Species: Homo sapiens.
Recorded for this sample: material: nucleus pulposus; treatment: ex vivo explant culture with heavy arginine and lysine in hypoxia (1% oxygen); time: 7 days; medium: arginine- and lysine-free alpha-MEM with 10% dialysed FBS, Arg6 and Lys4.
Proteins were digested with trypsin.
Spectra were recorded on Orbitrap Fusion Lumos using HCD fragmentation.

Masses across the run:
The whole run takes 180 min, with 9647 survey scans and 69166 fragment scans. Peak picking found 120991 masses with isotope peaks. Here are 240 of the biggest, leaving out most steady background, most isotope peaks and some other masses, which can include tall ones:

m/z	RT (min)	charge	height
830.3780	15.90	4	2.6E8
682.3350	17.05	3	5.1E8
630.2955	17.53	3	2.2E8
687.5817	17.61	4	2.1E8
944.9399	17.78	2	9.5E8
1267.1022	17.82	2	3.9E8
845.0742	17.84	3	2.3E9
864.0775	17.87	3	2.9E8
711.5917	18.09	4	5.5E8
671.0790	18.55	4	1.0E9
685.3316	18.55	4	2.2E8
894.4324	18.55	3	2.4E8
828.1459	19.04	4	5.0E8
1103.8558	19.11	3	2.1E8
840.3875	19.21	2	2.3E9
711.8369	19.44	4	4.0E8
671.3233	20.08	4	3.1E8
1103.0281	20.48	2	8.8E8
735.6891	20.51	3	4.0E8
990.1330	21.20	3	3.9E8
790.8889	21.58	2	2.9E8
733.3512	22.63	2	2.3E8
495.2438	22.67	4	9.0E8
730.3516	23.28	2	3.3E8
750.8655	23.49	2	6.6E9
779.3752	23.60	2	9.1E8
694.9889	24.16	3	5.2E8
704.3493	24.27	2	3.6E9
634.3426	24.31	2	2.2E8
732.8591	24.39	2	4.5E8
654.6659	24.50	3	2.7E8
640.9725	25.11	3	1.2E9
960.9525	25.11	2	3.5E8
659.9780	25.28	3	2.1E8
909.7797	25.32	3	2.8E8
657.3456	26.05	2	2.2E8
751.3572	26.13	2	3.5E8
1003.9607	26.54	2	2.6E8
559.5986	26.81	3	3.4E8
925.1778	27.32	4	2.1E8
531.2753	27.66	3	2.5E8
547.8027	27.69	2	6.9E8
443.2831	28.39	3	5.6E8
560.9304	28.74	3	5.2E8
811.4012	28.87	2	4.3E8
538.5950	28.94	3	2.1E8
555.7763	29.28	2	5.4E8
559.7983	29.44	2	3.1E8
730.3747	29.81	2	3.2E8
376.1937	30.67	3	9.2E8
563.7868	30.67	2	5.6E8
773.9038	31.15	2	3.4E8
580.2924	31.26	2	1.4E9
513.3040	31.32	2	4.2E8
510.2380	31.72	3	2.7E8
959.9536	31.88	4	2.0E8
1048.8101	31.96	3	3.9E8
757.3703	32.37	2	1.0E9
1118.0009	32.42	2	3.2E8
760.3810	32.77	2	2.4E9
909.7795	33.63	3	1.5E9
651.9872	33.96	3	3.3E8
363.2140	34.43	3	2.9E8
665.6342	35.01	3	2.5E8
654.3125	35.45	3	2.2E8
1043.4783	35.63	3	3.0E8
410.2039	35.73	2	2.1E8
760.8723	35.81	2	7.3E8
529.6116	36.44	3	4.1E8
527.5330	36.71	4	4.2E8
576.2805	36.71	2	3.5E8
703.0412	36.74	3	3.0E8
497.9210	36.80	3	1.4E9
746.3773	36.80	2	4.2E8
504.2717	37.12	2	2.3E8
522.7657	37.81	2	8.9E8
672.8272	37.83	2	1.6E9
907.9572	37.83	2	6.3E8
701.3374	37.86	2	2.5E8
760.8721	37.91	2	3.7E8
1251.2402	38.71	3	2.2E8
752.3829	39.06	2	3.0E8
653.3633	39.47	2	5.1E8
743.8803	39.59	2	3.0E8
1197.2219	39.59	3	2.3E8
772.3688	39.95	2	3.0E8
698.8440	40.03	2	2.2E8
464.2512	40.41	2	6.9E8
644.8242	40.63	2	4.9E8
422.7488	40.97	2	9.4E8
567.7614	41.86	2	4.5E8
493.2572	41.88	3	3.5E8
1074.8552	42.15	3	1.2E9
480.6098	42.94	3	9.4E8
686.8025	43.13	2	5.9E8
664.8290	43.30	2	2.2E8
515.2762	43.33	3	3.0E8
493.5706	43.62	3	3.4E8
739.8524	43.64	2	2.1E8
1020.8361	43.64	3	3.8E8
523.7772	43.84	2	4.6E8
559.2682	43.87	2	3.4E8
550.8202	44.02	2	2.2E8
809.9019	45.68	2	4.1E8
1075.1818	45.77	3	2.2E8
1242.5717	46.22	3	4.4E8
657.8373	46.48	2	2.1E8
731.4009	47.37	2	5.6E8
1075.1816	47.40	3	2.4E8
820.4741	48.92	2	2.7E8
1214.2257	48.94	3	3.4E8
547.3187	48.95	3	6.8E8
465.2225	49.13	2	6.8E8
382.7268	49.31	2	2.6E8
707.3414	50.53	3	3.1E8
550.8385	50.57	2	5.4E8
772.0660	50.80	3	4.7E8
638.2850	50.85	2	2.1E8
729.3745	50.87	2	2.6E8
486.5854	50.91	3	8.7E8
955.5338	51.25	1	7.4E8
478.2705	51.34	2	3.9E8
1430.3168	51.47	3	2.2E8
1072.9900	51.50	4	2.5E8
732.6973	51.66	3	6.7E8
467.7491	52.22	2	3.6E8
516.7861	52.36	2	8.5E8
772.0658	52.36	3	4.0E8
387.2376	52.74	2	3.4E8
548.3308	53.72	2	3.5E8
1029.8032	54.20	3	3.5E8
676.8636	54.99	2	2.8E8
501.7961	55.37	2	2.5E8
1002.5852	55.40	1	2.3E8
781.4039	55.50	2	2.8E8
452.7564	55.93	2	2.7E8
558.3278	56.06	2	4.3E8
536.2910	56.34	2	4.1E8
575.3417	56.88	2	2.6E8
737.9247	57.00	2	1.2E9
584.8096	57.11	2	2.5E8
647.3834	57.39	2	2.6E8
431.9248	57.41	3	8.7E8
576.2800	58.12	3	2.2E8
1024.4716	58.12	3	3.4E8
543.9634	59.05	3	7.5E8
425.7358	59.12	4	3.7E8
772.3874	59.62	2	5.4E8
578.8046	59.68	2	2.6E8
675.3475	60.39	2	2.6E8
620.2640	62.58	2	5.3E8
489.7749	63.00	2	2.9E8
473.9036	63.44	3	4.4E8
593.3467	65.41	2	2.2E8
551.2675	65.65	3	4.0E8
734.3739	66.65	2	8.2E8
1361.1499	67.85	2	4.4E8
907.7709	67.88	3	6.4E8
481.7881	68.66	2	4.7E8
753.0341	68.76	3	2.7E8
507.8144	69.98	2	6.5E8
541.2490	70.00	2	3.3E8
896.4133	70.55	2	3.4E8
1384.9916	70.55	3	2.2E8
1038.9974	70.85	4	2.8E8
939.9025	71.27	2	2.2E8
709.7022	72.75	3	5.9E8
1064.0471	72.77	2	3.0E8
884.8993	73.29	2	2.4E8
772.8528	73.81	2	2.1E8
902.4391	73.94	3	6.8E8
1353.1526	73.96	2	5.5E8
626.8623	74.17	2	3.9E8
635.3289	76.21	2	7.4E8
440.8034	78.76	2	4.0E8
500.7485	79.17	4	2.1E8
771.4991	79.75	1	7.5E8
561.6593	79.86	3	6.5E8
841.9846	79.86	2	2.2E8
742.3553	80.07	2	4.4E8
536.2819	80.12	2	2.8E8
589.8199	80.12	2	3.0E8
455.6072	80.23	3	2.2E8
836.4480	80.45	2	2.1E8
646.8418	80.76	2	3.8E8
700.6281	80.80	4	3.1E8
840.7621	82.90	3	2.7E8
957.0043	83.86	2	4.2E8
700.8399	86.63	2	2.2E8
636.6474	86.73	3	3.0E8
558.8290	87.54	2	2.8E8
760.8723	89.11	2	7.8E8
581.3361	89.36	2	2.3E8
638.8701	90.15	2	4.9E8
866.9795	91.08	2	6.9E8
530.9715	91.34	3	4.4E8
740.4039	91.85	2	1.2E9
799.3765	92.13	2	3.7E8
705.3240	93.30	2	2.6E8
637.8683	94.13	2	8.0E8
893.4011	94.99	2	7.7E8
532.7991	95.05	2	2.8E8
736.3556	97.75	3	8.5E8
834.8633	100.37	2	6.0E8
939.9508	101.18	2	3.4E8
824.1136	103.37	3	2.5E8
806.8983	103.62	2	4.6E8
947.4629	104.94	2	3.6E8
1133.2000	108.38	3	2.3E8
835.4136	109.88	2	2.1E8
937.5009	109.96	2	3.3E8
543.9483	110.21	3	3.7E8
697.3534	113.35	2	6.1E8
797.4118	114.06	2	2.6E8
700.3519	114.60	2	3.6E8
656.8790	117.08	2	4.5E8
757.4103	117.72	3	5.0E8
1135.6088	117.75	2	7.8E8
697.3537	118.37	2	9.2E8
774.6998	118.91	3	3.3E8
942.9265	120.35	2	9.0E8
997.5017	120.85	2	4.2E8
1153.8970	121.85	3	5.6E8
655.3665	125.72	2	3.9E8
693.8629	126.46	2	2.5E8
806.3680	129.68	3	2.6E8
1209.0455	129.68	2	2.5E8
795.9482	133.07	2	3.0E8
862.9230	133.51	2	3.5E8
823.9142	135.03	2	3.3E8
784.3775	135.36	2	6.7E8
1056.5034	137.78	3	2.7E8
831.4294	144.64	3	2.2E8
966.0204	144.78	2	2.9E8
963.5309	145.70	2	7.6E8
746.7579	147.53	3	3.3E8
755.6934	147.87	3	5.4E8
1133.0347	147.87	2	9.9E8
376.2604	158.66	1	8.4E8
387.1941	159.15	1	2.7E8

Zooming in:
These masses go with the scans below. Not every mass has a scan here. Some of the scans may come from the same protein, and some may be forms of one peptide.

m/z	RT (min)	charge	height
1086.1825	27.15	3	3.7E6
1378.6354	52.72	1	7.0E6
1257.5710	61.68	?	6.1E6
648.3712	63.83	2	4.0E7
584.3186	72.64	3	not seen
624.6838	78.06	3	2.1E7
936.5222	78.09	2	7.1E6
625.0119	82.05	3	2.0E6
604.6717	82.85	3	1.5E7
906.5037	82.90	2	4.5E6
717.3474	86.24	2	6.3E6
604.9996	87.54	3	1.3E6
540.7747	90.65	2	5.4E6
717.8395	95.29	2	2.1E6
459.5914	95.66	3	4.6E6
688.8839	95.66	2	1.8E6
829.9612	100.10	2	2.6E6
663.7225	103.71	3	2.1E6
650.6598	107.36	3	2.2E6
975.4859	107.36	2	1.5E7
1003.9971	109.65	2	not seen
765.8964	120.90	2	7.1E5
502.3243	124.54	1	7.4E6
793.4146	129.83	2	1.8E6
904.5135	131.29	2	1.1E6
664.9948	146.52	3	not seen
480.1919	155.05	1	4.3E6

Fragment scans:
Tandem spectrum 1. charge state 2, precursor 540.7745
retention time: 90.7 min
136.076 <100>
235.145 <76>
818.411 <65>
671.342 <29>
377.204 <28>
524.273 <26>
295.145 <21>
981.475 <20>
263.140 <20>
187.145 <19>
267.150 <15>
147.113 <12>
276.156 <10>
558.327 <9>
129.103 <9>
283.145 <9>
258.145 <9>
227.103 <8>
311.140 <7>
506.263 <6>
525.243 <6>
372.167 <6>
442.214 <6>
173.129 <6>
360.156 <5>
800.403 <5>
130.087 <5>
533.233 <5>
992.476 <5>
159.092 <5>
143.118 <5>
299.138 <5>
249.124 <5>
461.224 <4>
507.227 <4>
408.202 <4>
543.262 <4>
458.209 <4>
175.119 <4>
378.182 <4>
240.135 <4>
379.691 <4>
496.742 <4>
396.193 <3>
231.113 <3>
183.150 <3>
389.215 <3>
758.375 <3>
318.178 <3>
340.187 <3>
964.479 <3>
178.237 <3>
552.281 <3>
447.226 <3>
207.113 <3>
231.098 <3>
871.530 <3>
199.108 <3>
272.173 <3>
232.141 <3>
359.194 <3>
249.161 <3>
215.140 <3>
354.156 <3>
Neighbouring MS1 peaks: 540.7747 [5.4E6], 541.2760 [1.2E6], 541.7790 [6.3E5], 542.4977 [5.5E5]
Leading candidate: VYFFFTEK - 0.99
What each peak is: 136.076 = imm. Y, 235.145 = a2, 818.411 = y6, 671.342 = y5, 377.204 = y3, 524.273 = y4, 295.145 = internal FF, 981.475 = y7, 263.140 = b2, 267.150 = internal FF-CO, 147.113 = y1, 276.156 = y2, 129.103 = y1-H2O, 283.145 = internal YF-CO, 258.145 = y2-H2O, 311.140 = internal YF, 506.263 = y4-H2O, 442.214 = internal FFF, 800.403 = y6-H2O, 130.087 = y1-NH3, 249.124 = internal FT, 543.262 = internal FFFT, 458.209 = internal YFF, 378.182 = internal FFT-H2O, 396.193 = internal FFT, 231.113 = internal FT-H2O, 231.098 = internal TE, 359.194 = y3-H2O

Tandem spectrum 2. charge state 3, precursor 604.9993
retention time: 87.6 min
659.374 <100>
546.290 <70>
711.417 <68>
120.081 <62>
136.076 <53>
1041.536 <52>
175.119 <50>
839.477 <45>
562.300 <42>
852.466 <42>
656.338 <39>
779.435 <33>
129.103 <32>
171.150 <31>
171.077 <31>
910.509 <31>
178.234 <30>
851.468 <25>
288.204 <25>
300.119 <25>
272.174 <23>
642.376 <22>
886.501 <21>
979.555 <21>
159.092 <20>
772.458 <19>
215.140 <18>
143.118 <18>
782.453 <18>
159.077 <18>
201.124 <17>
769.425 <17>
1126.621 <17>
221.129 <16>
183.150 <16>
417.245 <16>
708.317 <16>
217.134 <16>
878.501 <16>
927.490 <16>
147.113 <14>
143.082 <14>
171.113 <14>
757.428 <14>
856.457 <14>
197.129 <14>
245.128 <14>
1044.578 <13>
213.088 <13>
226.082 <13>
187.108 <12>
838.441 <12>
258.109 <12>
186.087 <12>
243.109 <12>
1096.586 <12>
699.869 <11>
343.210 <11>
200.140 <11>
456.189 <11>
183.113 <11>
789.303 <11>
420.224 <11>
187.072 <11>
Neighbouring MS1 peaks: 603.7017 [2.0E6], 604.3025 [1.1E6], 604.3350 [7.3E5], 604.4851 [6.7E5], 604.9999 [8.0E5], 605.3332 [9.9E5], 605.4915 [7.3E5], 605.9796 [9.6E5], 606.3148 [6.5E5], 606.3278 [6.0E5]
Leading candidate: IREQQ[+0.9840]LSANIIEELR - 0.50; alternatively IREQ[+0.9840]QLSANIIEELR - 0.45
What each peak is under the best match: 659.374 = y5, 546.290 = y4, 1041.536 = b9, 175.119 = y1, 656.338 = b5, 288.204 = y2, 886.501 = y7, 772.458 = y6, 769.425 = b6, 417.245 = y3, 927.490 = b8, 856.457 = b7, 1044.578 = y9, 838.441 = b7-H2O

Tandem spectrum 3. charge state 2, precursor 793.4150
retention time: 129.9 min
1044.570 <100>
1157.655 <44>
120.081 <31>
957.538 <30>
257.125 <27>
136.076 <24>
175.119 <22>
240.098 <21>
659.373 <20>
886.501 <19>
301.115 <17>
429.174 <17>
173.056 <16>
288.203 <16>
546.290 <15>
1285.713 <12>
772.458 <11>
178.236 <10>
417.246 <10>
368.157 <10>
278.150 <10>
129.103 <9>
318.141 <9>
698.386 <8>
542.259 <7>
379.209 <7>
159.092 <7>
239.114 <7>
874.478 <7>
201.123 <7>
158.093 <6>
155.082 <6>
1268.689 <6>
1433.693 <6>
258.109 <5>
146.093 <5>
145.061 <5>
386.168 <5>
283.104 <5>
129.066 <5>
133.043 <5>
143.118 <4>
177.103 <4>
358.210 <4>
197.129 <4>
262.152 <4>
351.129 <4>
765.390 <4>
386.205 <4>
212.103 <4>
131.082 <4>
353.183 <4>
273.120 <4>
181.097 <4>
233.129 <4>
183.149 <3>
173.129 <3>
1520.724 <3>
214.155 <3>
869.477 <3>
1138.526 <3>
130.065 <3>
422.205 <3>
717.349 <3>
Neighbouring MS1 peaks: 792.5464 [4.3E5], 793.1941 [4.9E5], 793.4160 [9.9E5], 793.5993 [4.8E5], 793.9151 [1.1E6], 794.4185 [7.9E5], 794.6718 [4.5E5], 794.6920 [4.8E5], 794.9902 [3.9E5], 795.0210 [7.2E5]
Leading candidate: [+43.0058]-EQQLSANIIEELR - 0.90
What each peak is: 1044.570 = y9, 1157.655 = y10, 957.538 = y8, 257.125 = internal QQ, 175.119 = y1, 659.373 = y5, 886.501 = y7, 301.115 = b2, 429.174 = b3, 173.056 = b1, 288.203 = y2, 546.290 = y4, 1285.713 = y11, 772.458 = y6, 417.246 = y3, 698.386 = y12-H2O++, 542.259 = b4, 201.123 = internal LS, 158.093 = y1-NH3, 1268.689 = y11-NH3, 145.061 = a1, 283.104 = b2-H2O, 386.205 = internal LSAN, 273.120 = a2, 173.129 = internal LS-CO, 869.477 = y7-NH3

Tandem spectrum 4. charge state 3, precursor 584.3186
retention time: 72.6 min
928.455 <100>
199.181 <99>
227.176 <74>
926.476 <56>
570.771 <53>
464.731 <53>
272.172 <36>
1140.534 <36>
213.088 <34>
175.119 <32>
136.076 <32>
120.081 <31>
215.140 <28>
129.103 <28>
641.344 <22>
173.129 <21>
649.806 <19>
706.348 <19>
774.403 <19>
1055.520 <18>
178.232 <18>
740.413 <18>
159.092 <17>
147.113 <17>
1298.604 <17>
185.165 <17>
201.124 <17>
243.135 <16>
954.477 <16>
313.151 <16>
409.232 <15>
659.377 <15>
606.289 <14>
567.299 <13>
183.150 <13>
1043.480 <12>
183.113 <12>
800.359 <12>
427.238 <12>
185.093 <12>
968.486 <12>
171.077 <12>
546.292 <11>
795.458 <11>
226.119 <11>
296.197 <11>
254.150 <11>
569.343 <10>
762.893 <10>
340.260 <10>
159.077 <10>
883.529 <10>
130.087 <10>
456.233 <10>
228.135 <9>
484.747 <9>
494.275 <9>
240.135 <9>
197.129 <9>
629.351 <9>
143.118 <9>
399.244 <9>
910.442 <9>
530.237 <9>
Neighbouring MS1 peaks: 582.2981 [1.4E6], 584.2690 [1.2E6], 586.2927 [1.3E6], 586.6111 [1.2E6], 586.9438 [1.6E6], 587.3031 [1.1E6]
Leading candidate: LLIISAPDPSN[+0.9840]RYYK - 0.95
What each peak is: 928.455 = y7, 199.181 = a2, 227.176 = b2, 570.771 = y9++, 464.731 = y7++, 1140.534 = y9, 213.088 = internal PD, 136.076 = imm. Y, 129.103 = y1-H2O, 173.129 = internal IS-CO, 649.806 = y11++, 706.348 = y12++, 147.113 = y1, 1298.604 = y11, 201.124 = internal IS, 606.289 = y10++, 1043.480 = y8, 183.113 = internal IS-H2O, 185.093 = internal PS, 762.893 = y13++, 340.260 = b3, 159.077 = internal SA, 130.087 = y1-NH3, 910.442 = y7-H2O

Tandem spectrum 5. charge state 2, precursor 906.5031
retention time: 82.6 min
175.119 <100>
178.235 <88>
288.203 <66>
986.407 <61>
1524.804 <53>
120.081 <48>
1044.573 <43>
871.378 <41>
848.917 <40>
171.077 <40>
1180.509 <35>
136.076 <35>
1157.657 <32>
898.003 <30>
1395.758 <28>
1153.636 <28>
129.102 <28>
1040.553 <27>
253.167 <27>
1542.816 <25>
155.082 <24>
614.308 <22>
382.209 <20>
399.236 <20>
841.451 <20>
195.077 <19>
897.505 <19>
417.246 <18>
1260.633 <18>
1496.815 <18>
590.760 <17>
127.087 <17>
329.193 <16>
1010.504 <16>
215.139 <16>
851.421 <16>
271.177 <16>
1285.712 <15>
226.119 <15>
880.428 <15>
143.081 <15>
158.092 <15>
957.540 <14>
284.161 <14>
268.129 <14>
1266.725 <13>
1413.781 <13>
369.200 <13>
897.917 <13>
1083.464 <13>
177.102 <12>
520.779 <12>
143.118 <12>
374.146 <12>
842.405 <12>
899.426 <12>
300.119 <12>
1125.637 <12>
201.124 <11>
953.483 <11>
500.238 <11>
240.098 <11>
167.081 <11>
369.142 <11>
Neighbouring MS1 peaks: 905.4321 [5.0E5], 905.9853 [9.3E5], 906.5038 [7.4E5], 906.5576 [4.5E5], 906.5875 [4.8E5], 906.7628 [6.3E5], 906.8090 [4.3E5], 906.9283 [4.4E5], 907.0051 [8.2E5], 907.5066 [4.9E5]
Against scan 3, the neutral mass is about 226.18 Da heavier. Shared peaks include scan 3's y1, y2, y3, y8, y9, y10 and y11. Moved by the same mass: scan 3's b1 to 399.236 (b3 here).
Leading candidate: IREQQLSANIIEELR - 0.99
What each peak is: 175.119 = y1, 288.203 = y2, 1524.804 = b13, 1044.573 = y9, 1157.657 = y10, 898.003 = precursor-H2O++ M+1, 1395.758 = b12, 1153.636 = b10, 1040.553 = b9, 253.167 = b2-NH3, 1542.816 = y13, 382.209 = b3-NH3, 399.236 = b3, 841.451 = y14-NH3++, 897.505 = precursor-H2O++, 417.246 = y3, 1496.815 = a13, 271.177 = y2-NH3, 1285.712 = y11, 158.092 = y1-NH3, 957.540 = y8, 1266.725 = b11, 1413.781 = y12, 520.779 = b9++, 1125.637 = a10, 201.124 = internal LS

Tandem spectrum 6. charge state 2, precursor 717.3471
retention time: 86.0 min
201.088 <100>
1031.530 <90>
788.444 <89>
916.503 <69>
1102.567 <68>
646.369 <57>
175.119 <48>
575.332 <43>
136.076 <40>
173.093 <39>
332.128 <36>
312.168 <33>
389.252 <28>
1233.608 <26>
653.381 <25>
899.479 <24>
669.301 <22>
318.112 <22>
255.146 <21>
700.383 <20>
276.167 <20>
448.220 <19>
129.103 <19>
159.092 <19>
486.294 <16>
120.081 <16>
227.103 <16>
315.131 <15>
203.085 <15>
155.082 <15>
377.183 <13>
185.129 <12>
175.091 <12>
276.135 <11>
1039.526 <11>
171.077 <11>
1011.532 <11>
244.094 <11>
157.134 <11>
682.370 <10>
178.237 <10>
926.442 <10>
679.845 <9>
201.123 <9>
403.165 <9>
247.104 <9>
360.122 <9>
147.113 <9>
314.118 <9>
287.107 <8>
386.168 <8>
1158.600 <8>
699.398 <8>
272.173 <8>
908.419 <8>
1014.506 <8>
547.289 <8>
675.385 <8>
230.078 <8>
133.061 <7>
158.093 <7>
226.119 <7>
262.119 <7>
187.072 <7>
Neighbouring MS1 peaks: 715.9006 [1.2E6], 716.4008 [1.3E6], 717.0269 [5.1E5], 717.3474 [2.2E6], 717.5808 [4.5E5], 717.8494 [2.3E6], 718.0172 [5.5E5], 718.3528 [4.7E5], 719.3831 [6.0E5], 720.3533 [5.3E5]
Leading candidate: AEMADQAAAWLTR - 0.99
What each peak is: 201.088 = b2, 1031.530 = y9, 788.444 = y7, 916.503 = y8, 1102.567 = y10, 646.369 = y5, 175.119 = y1, 575.332 = y4, 173.093 = a2, 332.128 = b3, 389.252 = y3, 1233.608 = y11, 899.479 = y8-NH3, 318.112 = internal MAD, 700.383 = y6-NH3, 276.167 = y2, 159.092 = imm. W, 315.131 = internal ADQ, 203.085 = internal MA, 175.091 = internal MA-CO, 244.094 = internal DQ, 403.165 = b4, 314.118 = b3-H2O, 386.168 = internal ADQA, 699.398 = y6-H2O, 1014.506 = y9-NH3, 158.093 = y1-NH3, 187.072 = internal AD

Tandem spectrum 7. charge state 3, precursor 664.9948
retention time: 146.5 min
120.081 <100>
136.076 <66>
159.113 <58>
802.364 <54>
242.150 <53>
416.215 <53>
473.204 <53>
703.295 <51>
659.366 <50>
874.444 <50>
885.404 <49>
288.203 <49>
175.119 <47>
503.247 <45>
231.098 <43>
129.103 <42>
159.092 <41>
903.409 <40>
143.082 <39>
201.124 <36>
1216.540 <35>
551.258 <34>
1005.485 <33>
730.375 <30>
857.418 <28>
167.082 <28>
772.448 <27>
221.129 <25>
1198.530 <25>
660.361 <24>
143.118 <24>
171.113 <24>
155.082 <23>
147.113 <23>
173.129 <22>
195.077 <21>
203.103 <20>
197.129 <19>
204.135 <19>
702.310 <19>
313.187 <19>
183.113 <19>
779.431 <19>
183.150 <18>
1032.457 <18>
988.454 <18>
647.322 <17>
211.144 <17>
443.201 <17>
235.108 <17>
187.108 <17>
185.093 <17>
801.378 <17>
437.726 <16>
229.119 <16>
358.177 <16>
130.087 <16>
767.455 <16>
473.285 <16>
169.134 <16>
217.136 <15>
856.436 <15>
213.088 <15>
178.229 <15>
Leading candidate: [+43.0058]-VVAEGFDFANGINISPDGK - 0.40; alternatively other - 0.60
What each peak is: 120.081 = imm. F, 242.150 = b2, 416.215 = y4, 503.247 = y5, 129.103 = y1-H2O, 143.082 = b1, 730.375 = y7, 147.113 = y1, 204.135 = y2, 313.187 = b3, 187.108 = y2-NH3, 130.087 = y1-NH3

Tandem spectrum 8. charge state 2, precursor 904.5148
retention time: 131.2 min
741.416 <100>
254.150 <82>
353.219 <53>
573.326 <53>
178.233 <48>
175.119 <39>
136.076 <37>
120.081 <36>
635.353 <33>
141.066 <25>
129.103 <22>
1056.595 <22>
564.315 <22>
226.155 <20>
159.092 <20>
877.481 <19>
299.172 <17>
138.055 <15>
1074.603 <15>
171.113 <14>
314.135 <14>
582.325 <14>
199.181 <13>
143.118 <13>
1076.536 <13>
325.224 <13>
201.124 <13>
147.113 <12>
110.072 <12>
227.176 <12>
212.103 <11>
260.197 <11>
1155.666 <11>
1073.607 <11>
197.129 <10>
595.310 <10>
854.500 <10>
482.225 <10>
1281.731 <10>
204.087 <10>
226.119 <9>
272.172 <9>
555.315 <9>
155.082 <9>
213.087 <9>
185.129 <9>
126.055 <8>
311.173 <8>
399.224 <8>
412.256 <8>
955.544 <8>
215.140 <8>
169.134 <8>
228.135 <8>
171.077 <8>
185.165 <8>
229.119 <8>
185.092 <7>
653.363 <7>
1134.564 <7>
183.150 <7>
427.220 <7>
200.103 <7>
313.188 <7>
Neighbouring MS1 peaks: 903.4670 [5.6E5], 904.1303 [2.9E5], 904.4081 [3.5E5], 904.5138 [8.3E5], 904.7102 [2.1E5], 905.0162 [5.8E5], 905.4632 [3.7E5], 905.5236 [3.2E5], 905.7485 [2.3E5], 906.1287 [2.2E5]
Leading candidate: no reliable match

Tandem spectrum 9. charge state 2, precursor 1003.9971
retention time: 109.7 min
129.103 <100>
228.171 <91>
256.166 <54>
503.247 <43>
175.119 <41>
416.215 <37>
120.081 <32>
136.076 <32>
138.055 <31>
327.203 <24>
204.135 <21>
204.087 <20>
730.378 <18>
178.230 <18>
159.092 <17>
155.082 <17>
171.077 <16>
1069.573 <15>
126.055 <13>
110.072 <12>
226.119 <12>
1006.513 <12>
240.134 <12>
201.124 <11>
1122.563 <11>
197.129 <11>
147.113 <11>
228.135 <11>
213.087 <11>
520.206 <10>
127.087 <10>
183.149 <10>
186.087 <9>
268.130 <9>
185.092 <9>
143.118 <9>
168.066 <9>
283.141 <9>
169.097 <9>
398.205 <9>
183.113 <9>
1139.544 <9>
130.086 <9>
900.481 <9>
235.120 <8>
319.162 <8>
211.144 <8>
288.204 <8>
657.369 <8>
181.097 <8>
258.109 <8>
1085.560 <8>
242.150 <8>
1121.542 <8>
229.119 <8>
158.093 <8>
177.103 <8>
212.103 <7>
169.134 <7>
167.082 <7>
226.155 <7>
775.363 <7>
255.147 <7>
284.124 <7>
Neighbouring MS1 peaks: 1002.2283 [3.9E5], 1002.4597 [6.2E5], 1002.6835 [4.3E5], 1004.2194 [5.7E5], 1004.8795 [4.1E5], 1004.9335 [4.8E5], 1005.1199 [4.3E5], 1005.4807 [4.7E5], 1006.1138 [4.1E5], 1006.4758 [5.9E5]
Leading candidate: [+57.0215]-VVAEGFDFANGINISPDGK - 0.70; alternatively other - 0.30
What each peak is: 129.103 = a1, 228.171 = a2, 256.166 = b2, 503.247 = y5, 416.215 = y4, 120.081 = imm. F, 327.203 = b3, 204.135 = y2, 730.378 = y7, 201.124 = internal IS, 147.113 = y1, 228.135 = internal IN, 213.087 = internal PD, 186.087 = internal AN, 185.092 = internal SP, 398.205 = y4-H2O, 183.113 = internal IS-H2O, 130.086 = y1-NH3, 900.481 = y9, 319.162 = y3, 258.109 = internal AEG, 1085.560 = y11, 158.093 = internal AN-CO, 167.082 = internal SP-H2O, 775.363 = b7

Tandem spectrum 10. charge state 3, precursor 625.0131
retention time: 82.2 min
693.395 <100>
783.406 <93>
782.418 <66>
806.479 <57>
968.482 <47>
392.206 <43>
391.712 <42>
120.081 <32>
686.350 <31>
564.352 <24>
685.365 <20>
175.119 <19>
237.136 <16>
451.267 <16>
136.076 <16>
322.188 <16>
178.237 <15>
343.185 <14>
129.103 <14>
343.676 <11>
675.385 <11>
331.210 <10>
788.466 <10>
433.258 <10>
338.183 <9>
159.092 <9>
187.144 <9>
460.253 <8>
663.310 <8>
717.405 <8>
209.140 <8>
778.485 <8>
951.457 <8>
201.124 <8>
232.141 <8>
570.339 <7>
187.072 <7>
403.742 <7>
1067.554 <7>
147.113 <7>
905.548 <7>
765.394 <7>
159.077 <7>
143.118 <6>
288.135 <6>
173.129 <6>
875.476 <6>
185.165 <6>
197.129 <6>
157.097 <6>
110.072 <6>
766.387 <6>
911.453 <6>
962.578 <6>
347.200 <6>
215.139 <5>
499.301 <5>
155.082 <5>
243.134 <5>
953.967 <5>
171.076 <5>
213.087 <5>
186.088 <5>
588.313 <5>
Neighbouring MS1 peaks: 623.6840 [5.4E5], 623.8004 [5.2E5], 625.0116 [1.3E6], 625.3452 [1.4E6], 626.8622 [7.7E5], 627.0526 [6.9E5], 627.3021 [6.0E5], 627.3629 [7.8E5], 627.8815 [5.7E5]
Leading candidate: HVTIIELVGQ[+0.9840]PPQEVGR - 0.95
What each peak is: 693.395 = b6, 782.418 = y7, 806.479 = b7, 968.482 = y9, 391.712 = y7++, 564.352 = b5, 685.365 = y6, 175.119 = y1, 237.136 = b2, 451.267 = b4, 343.185 = y6++, 129.103 = internal VG-CO, 675.385 = b6-H2O, 331.210 = y3, 788.466 = b7-H2O, 433.258 = b4-H2O, 338.183 = b3, 187.144 = internal TI-CO, 460.253 = y4, 209.140 = a2, 778.485 = a7, 951.457 = y9-NH3, 201.124 = internal VT, 232.141 = y2, 187.072 = internal GQ[+0.9840], 403.742 = b7++, 1067.554 = y10, 905.548 = b8, 765.394 = y7-NH3, 159.077 = internal GQ[+0.9840]-CO, 173.129 = internal VT-CO, 197.129 = internal TI-H2O, 157.097 = internal VG, 110.072 = imm. H, 911.453 = y8, 962.578 = b9, 347.200 = b6++, 215.139 = internal TI, 243.134 = internal IE, 588.313 = y5

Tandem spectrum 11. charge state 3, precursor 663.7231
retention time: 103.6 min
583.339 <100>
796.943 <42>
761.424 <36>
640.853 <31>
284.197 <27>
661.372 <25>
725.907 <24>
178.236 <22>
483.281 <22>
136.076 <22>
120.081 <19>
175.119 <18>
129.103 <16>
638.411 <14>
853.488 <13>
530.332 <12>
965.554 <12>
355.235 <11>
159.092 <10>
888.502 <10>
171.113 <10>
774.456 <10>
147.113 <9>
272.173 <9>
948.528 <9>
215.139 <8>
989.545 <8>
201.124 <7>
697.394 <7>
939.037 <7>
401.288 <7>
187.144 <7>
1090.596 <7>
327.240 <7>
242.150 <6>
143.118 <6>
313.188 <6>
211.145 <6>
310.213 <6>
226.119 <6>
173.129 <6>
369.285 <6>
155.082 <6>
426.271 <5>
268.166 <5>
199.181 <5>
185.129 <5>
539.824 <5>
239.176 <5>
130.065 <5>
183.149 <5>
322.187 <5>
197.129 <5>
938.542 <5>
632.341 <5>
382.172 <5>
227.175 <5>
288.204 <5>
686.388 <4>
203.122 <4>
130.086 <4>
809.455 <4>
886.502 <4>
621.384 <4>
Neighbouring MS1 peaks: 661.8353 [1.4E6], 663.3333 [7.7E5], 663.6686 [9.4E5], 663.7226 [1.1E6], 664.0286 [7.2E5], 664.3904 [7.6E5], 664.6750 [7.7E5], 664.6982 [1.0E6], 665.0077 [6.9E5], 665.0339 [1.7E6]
Leading candidate: LGLLAAGLDSLPTEPLRPR - 0.99
What each peak is: 583.339 = y10++, 796.943 = y15++, 761.424 = y14++, 640.853 = y11++, 284.197 = b3, 725.907 = y13++, 483.281 = y8++, 175.119 = y1, 638.411 = y5, 853.488 = y16++, 965.554 = y8, 355.235 = internal GLLA, 171.113 = b2, 272.173 = y2, 948.528 = y8-NH3, 201.124 = internal SL, 697.394 = y12++, 939.037 = y18++ M+1, 242.150 = internal AGL, 143.118 = a2, 313.188 = internal LAAG, 211.145 = internal LP, 173.129 = internal SL-CO, 199.181 = internal LL-CO, 185.129 = internal LA, 539.824 = y9++, 183.149 = internal LP-CO, 938.542 = y18++, 632.341 = y11-NH3++, 227.175 = internal LL, 621.384 = y5-NH3

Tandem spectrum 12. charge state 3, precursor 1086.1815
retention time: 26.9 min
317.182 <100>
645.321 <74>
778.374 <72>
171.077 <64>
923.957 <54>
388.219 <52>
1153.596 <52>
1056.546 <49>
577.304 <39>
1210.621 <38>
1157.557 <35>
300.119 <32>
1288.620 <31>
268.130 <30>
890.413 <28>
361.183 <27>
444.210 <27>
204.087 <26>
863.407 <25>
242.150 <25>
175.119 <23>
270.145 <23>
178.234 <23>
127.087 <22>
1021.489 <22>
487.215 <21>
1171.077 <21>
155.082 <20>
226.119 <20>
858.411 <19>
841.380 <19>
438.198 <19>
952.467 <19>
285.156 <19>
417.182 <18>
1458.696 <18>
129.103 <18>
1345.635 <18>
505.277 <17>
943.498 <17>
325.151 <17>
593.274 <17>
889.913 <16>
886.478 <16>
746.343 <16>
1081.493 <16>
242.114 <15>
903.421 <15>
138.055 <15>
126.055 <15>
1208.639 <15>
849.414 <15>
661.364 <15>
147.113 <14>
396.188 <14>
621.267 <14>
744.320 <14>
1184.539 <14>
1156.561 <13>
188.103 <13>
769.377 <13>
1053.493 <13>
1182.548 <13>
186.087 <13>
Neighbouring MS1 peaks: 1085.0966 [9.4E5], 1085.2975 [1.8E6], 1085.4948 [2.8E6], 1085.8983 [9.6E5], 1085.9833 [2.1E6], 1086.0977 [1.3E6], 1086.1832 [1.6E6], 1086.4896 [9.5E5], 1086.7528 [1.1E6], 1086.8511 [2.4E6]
Leading candidate: no reliable match

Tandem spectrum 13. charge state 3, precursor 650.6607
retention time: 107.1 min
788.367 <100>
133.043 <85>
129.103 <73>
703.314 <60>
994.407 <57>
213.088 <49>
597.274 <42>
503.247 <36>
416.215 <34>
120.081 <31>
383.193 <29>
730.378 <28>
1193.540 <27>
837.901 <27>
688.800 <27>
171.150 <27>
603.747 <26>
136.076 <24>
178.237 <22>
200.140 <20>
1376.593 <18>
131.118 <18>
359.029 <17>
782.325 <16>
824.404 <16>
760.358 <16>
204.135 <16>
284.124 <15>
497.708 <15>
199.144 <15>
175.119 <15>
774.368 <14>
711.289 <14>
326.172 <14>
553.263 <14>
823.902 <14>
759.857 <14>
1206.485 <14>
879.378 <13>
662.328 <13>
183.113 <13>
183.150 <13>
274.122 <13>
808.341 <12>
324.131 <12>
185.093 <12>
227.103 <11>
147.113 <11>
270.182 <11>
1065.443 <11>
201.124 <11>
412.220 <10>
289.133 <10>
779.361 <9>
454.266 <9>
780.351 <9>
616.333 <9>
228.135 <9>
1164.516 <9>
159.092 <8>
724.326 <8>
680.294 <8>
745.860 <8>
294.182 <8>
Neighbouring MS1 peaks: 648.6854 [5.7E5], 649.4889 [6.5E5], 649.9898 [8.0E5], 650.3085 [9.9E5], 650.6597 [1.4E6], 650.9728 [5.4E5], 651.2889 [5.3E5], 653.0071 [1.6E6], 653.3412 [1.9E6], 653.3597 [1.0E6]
Leading candidate: VVAEGFDFANGINISPDGK - 0.90
What each peak is: 129.103 = y1-H2O, 503.247 = y5, 416.215 = y4, 120.081 = imm. F, 730.378 = y7, 171.150 = a2, 204.135 = y2, 199.144 = b2, 147.113 = y1, 270.182 = b3, 616.333 = y6

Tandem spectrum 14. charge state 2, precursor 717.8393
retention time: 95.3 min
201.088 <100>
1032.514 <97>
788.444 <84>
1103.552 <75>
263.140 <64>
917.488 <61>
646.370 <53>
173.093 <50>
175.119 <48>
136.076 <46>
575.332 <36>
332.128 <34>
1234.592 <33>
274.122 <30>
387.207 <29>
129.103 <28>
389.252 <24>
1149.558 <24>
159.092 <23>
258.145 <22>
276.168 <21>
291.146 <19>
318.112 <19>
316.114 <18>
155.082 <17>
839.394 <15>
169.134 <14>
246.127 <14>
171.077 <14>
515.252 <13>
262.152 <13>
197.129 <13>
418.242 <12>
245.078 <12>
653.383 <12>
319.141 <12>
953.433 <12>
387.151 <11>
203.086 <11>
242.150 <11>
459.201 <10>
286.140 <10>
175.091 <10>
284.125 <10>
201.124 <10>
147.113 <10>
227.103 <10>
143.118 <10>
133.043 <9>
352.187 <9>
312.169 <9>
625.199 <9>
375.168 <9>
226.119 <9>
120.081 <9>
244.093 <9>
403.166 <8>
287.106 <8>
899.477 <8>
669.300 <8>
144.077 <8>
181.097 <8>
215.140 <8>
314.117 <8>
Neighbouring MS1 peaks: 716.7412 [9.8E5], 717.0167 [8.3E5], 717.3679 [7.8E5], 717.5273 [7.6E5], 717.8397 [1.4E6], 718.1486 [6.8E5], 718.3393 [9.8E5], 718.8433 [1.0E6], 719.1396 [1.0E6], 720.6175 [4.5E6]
Relative to scan 6, this peptide measures about 0.98 Da heavier. Recurring here: that scan's b3, b4, y1, y2, y3, y4, y5 and y7. Moved by the same mass: scan 6's y8 to 917.488, y9 to 1032.514, y10 to 1103.552, y11 to 1234.592.
Leading candidate: AEMADQ[+0.9840]AAAWLTR - 0.99
What each peak is: 201.088 = b2, 1032.514 = y9, 788.444 = y7, 1103.552 = y10, 917.488 = y8, 646.370 = y5, 173.093 = a2, 175.119 = y1, 575.332 = y4, 332.128 = b3, 1234.592 = y11, 389.252 = y3, 159.092 = imm. W, 276.168 = y2, 318.112 = internal MAD, 316.114 = internal ADQ[+0.9840], 197.129 = internal LT-H2O, 245.078 = internal DQ[+0.9840], 387.151 = internal ADQ[+0.9840]A, 203.086 = internal MA, 175.091 = internal MA-CO, 375.168 = a4, 403.166 = b4, 899.477 = y8-H2O, 215.140 = internal LT, 314.117 = b3-H2O

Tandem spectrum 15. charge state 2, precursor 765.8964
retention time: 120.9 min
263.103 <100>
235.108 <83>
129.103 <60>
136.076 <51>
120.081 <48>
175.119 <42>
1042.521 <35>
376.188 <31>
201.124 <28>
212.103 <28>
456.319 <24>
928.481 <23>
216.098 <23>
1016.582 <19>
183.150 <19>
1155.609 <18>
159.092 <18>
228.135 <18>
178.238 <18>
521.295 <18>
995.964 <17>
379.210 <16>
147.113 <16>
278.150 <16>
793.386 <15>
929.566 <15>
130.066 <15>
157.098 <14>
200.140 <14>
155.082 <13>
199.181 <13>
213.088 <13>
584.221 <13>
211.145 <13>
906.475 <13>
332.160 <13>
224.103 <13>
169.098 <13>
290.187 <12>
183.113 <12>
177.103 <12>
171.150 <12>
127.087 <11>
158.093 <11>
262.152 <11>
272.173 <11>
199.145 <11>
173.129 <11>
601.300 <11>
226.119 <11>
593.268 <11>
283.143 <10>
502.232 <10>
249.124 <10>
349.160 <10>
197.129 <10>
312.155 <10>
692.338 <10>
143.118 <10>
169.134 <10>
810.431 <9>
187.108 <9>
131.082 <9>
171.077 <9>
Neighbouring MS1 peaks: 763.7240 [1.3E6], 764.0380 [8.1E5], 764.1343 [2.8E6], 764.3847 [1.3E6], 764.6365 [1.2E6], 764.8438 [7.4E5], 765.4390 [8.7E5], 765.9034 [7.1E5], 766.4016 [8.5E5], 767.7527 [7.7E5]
Leading candidate: DFLLNYPFSTSVK - 0.99
What each peak is: 263.103 = b2, 235.108 = a2, 129.103 = y1-H2O, 136.076 = imm. Y, 120.081 = imm. F, 1042.521 = y9, 376.188 = b3, 928.481 = y8, 1155.609 = y10, 521.295 = y5, 147.113 = y1, 332.160 = internal PFS

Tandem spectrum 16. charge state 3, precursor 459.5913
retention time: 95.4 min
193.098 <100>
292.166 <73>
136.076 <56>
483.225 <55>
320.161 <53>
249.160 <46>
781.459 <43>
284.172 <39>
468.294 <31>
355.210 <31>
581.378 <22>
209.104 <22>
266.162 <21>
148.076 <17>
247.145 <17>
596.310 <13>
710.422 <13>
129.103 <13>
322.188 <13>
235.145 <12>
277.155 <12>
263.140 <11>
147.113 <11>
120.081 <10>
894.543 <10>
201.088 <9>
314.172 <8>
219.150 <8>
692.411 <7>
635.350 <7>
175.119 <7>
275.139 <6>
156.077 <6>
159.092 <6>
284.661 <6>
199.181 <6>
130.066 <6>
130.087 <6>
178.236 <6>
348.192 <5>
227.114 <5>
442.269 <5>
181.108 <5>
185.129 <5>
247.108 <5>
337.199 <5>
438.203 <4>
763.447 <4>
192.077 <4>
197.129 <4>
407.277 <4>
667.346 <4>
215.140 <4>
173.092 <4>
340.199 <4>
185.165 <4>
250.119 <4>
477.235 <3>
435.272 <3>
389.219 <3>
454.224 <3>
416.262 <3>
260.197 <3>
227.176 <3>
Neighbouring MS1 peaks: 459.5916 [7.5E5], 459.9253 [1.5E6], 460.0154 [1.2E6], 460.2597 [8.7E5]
Leading candidate: [+57.0215]-YVYIAELLAHK - 0.75; alternatively other - 0.25
What each peak is: 193.098 = a1, 292.166 = a2, 136.076 = imm. Y, 483.225 = b3, 320.161 = b2, 249.160 = internal YI-CO, 781.459 = y7, 284.172 = y2, 468.294 = y4, 355.210 = y3, 581.378 = y5, 209.104 = internal AH, 266.162 = y2-H2O, 596.310 = b4, 710.422 = y6, 129.103 = y1-H2O, 322.188 = internal LAH, 235.145 = internal VY-CO, 277.155 = internal YI, 263.140 = internal VY, 147.113 = y1, 894.543 = y8, 201.088 = internal AE, 314.172 = internal IAE, 692.411 = y6-H2O, 199.181 = internal LL-CO, 130.087 = y1-NH3, 348.192 = internal YIA, 181.108 = internal AH-CO, 185.129 = internal IA, 337.199 = y3-H2O, 763.447 = y7-H2O, 667.346 = b5, 173.092 = internal AE-CO, 477.235 = internal YIAE, 435.272 = internal LLAH, 227.176 = internal LL

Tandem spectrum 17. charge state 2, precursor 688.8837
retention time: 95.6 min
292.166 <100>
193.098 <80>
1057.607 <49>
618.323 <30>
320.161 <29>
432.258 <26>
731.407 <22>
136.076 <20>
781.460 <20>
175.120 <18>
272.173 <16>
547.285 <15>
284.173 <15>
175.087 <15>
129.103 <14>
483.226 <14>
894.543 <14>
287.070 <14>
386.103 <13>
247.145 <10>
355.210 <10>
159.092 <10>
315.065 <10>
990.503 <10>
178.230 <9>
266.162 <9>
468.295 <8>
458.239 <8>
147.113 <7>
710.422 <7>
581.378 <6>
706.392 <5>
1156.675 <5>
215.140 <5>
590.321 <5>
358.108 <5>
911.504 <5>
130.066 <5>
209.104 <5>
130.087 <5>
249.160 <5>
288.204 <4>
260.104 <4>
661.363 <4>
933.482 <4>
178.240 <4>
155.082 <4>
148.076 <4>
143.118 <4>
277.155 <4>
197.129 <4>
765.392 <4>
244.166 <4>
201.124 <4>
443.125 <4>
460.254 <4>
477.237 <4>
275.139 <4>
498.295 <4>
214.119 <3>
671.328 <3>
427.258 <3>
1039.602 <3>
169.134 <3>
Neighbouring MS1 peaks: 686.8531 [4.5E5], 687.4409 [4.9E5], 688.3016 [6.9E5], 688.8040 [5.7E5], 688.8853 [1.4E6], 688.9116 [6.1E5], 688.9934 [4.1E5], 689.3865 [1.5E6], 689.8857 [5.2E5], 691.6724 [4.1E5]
Leading candidate: [+57.0215]-YVYIAELLAHK - 0.85; alternatively other - 0.15
What each peak is: 292.166 = a2, 193.098 = a1, 1057.607 = y9, 320.161 = b2, 136.076 = imm. Y, 781.460 = y7, 284.173 = y2, 129.103 = y1-H2O, 483.226 = b3, 894.543 = y8, 355.210 = y3, 266.162 = y2-H2O, 468.295 = y4, 147.113 = y1, 710.422 = y6, 581.378 = y5, 1156.675 = y10, 209.104 = internal AH, 130.087 = y1-NH3, 249.160 = internal YI-CO, 277.155 = internal YI, 477.237 = internal YIAE, 427.258 = internal IAEL, 1039.602 = y9-H2O

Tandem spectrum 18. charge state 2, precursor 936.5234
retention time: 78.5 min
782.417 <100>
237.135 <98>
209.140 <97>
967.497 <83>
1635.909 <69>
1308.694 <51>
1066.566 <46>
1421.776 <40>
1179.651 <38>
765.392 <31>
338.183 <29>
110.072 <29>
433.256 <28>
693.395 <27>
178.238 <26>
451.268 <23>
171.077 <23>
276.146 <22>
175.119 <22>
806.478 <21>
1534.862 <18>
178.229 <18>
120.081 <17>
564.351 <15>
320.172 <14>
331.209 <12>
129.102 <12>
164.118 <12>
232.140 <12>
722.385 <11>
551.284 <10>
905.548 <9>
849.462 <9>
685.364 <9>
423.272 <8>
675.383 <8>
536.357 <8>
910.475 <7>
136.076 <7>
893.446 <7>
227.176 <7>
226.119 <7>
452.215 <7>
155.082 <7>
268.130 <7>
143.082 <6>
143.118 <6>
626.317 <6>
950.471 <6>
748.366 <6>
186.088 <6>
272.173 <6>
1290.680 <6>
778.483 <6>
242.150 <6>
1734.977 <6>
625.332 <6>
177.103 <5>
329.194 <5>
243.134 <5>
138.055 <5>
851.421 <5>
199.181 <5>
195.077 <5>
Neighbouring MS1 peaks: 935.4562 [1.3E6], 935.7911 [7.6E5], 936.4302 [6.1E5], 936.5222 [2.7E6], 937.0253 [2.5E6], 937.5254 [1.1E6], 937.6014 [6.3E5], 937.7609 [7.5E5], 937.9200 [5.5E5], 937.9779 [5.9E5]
Against scan 10, the neutral mass is about 0.99 Da lighter. Shared peaks include scan 10's b6, b7, b8, y1, y2, y3, y6 and y7. Moved by the same mass: scan 10's y8 to 910.475, y9 to 967.497, y10 to 1066.566.
Leading candidate: HVTIIELVGQPPQEVGR - 0.99
What each peak is: 782.417 = y7, 237.135 = b2, 209.140 = a2, 967.497 = y9, 1635.909 = y15, 1308.694 = y12, 1066.566 = y10, 1421.776 = y13, 1179.651 = y11, 765.392 = y7-NH3, 338.183 = b3, 110.072 = imm. H, 433.256 = b4-H2O, 693.395 = b6, 451.268 = b4, 175.119 = y1, 806.478 = b7, 1534.862 = y14, 564.351 = b5, 320.172 = b3-H2O, 331.209 = y3, 232.140 = y2, 551.284 = internal PPQEV, 905.548 = b8, 849.462 = b16++, 685.364 = y6, 423.272 = a4, 675.383 = b6-H2O, 536.357 = a5, 910.475 = y8, 893.446 = y8-NH3, 227.176 = internal II, 226.119 = internal QP, 452.215 = internal PPQE, 950.471 = y9-NH3, 186.088 = internal GQ, 1290.680 = y12-H2O, 778.483 = a7, 1734.977 = y16, 243.134 = internal IE, 199.181 = internal II-CO

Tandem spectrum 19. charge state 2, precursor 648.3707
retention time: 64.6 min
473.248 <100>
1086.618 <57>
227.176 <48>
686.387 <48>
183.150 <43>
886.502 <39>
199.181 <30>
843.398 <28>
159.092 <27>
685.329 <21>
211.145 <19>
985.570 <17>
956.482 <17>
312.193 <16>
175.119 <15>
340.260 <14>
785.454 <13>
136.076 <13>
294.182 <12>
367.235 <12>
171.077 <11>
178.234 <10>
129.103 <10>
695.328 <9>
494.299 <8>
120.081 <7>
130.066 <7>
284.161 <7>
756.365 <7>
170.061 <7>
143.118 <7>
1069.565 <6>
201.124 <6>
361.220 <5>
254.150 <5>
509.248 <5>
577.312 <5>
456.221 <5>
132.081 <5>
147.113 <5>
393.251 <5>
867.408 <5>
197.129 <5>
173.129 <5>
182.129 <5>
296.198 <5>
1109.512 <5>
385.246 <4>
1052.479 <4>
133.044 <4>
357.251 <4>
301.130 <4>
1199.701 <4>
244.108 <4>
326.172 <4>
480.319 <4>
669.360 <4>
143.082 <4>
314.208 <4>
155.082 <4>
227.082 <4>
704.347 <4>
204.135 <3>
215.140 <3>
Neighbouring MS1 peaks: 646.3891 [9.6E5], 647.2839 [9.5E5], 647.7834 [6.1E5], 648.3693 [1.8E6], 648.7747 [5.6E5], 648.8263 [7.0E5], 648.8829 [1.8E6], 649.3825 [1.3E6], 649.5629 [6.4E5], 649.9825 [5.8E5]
Compared with scan 4, this peptide measures about 455.21 Da lighter. Shared peaks include scan 4's b2 and b3. Shifted by that mass: scan 4's y7 to 473.248 (y4 here), y9 to 685.329 (y6 here), y11 to 843.398 (y8 here).
Leading candidate: LLIISAPDPSNR - 0.99
What each peak is: 473.248 = y4, 227.176 = b2, 199.181 = a2, 843.398 = y8, 685.329 = y6, 956.482 = y9, 175.119 = y1, 340.260 = b3, 756.365 = y7, 1069.565 = y10, 456.221 = y4-NH3, 296.198 = internal IIS-H2O, 385.246 = internal IISA, 314.208 = internal IIS

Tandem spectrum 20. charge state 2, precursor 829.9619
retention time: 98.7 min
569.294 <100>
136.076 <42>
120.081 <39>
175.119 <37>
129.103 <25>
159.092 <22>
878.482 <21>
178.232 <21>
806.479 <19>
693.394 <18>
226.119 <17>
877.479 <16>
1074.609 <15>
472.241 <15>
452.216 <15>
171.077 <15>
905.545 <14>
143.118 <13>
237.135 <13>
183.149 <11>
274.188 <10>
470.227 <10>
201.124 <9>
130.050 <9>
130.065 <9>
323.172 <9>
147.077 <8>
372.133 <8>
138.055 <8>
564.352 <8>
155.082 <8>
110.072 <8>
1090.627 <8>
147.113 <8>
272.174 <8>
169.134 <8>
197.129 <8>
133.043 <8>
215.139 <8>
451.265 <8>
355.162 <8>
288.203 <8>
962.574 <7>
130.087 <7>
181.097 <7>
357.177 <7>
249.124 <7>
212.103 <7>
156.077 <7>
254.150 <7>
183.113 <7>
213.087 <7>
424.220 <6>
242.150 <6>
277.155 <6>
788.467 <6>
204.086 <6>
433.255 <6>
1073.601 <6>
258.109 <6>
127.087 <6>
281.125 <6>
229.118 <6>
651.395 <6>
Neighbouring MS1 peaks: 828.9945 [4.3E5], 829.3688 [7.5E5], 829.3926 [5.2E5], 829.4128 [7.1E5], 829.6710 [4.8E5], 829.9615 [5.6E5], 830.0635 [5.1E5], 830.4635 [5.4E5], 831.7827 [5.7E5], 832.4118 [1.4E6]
Relative to scan 18, the neutral mass is about 213.12 Da lighter. Recurring here: that scan's b2, b4, b5, b6, b7 and b8. Shifted by that mass: scan 18's y6 to 472.241 (y4 here), y7 to 569.294 (y5 here).
Leading candidate: HVTIIELVGQPPQEV - 0.99
What each peak is: 569.294 = y5, 806.479 = b7, 693.394 = b6, 472.241 = y4, 452.216 = internal PPQE, 905.545 = b8, 237.135 = b2, 323.172 = internal QPP, 564.352 = b5, 110.072 = imm. H, 1090.627 = b10, 451.265 = b4, 355.162 = internal PQE, 962.574 = b9, 357.177 = y3-H2O, 788.467 = b7-H2O, 433.255 = b4-H2O, 1073.601 = b10-NH3, 229.118 = y2-H2O

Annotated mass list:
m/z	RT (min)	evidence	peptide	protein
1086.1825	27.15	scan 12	unassigned	-
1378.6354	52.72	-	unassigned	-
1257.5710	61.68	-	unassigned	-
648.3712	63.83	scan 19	LLIISAPDPSNR	SRPX2
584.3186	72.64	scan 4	LLIISAPDPSN[+0.9840]RYYK	SRPX2
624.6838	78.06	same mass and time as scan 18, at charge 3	HVTIIELVGQPPQEVGR	SRPX2
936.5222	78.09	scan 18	HVTIIELVGQPPQEVGR	SRPX2
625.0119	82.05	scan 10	HVTIIELVGQ[+0.9840]PPQEVGR	SRPX2
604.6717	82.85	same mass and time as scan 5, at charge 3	IREQQLSANIIEELR	SRPX2
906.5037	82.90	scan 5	IREQQLSANIIEELR	SRPX2
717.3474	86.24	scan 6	AEMADQAAAWLTR	C4B
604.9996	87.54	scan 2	IREQQ[+0.9840]LSANIIEELR (site uncertain)	SRPX2
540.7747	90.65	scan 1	VYFFFTEK	SEMA3E
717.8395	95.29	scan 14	AEMADQ[+0.9840]AAAWLTR	C4B
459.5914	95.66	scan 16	[+57.0215]-YVYIAELLAHK (uncertain)	PON1, if the peptide is right
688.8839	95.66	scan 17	[+57.0215]-YVYIAELLAHK	PON1
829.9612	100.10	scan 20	HVTIIELVGQPPQEV	SRPX2
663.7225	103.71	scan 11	LGLLAAGLDSLPTEPLRPR	EMILIN3
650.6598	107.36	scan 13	VVAEGFDFANGINISPDGK	PON1
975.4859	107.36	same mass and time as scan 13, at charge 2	VVAEGFDFANGINISPDGK	PON1
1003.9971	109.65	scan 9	[+57.0215]-VVAEGFDFANGINISPDGK (uncertain)	PON1, if the peptide is right
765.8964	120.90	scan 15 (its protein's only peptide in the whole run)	DFLLNYPFSTSVK	PRSS23 (rests on one peptide)
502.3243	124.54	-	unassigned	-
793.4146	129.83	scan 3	[+43.0058]-EQQLSANIIEELR	SRPX2
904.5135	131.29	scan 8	unassigned	-
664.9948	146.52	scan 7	[+43.0058]-VVAEGFDFANGINISPDGK (only a guess)	PON1, if the peptide is right
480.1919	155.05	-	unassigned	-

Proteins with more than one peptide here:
- Scans 2, 3, 4, 5, 10, 18, 19 and 20: 6 peptides of Sushi repeat-containing protein SRPX2 (SRPX2, O60687). These scans cover residues 344-358 and 375-406 of its 465 residues.
- Scans 13 and 17: 2 peptides of Serum paraoxonase/arylesterase 1 (PON1, P27169). These scans cover residues 215-244 of its 355 residues. Scans 7, 9 and 16 may belong here too.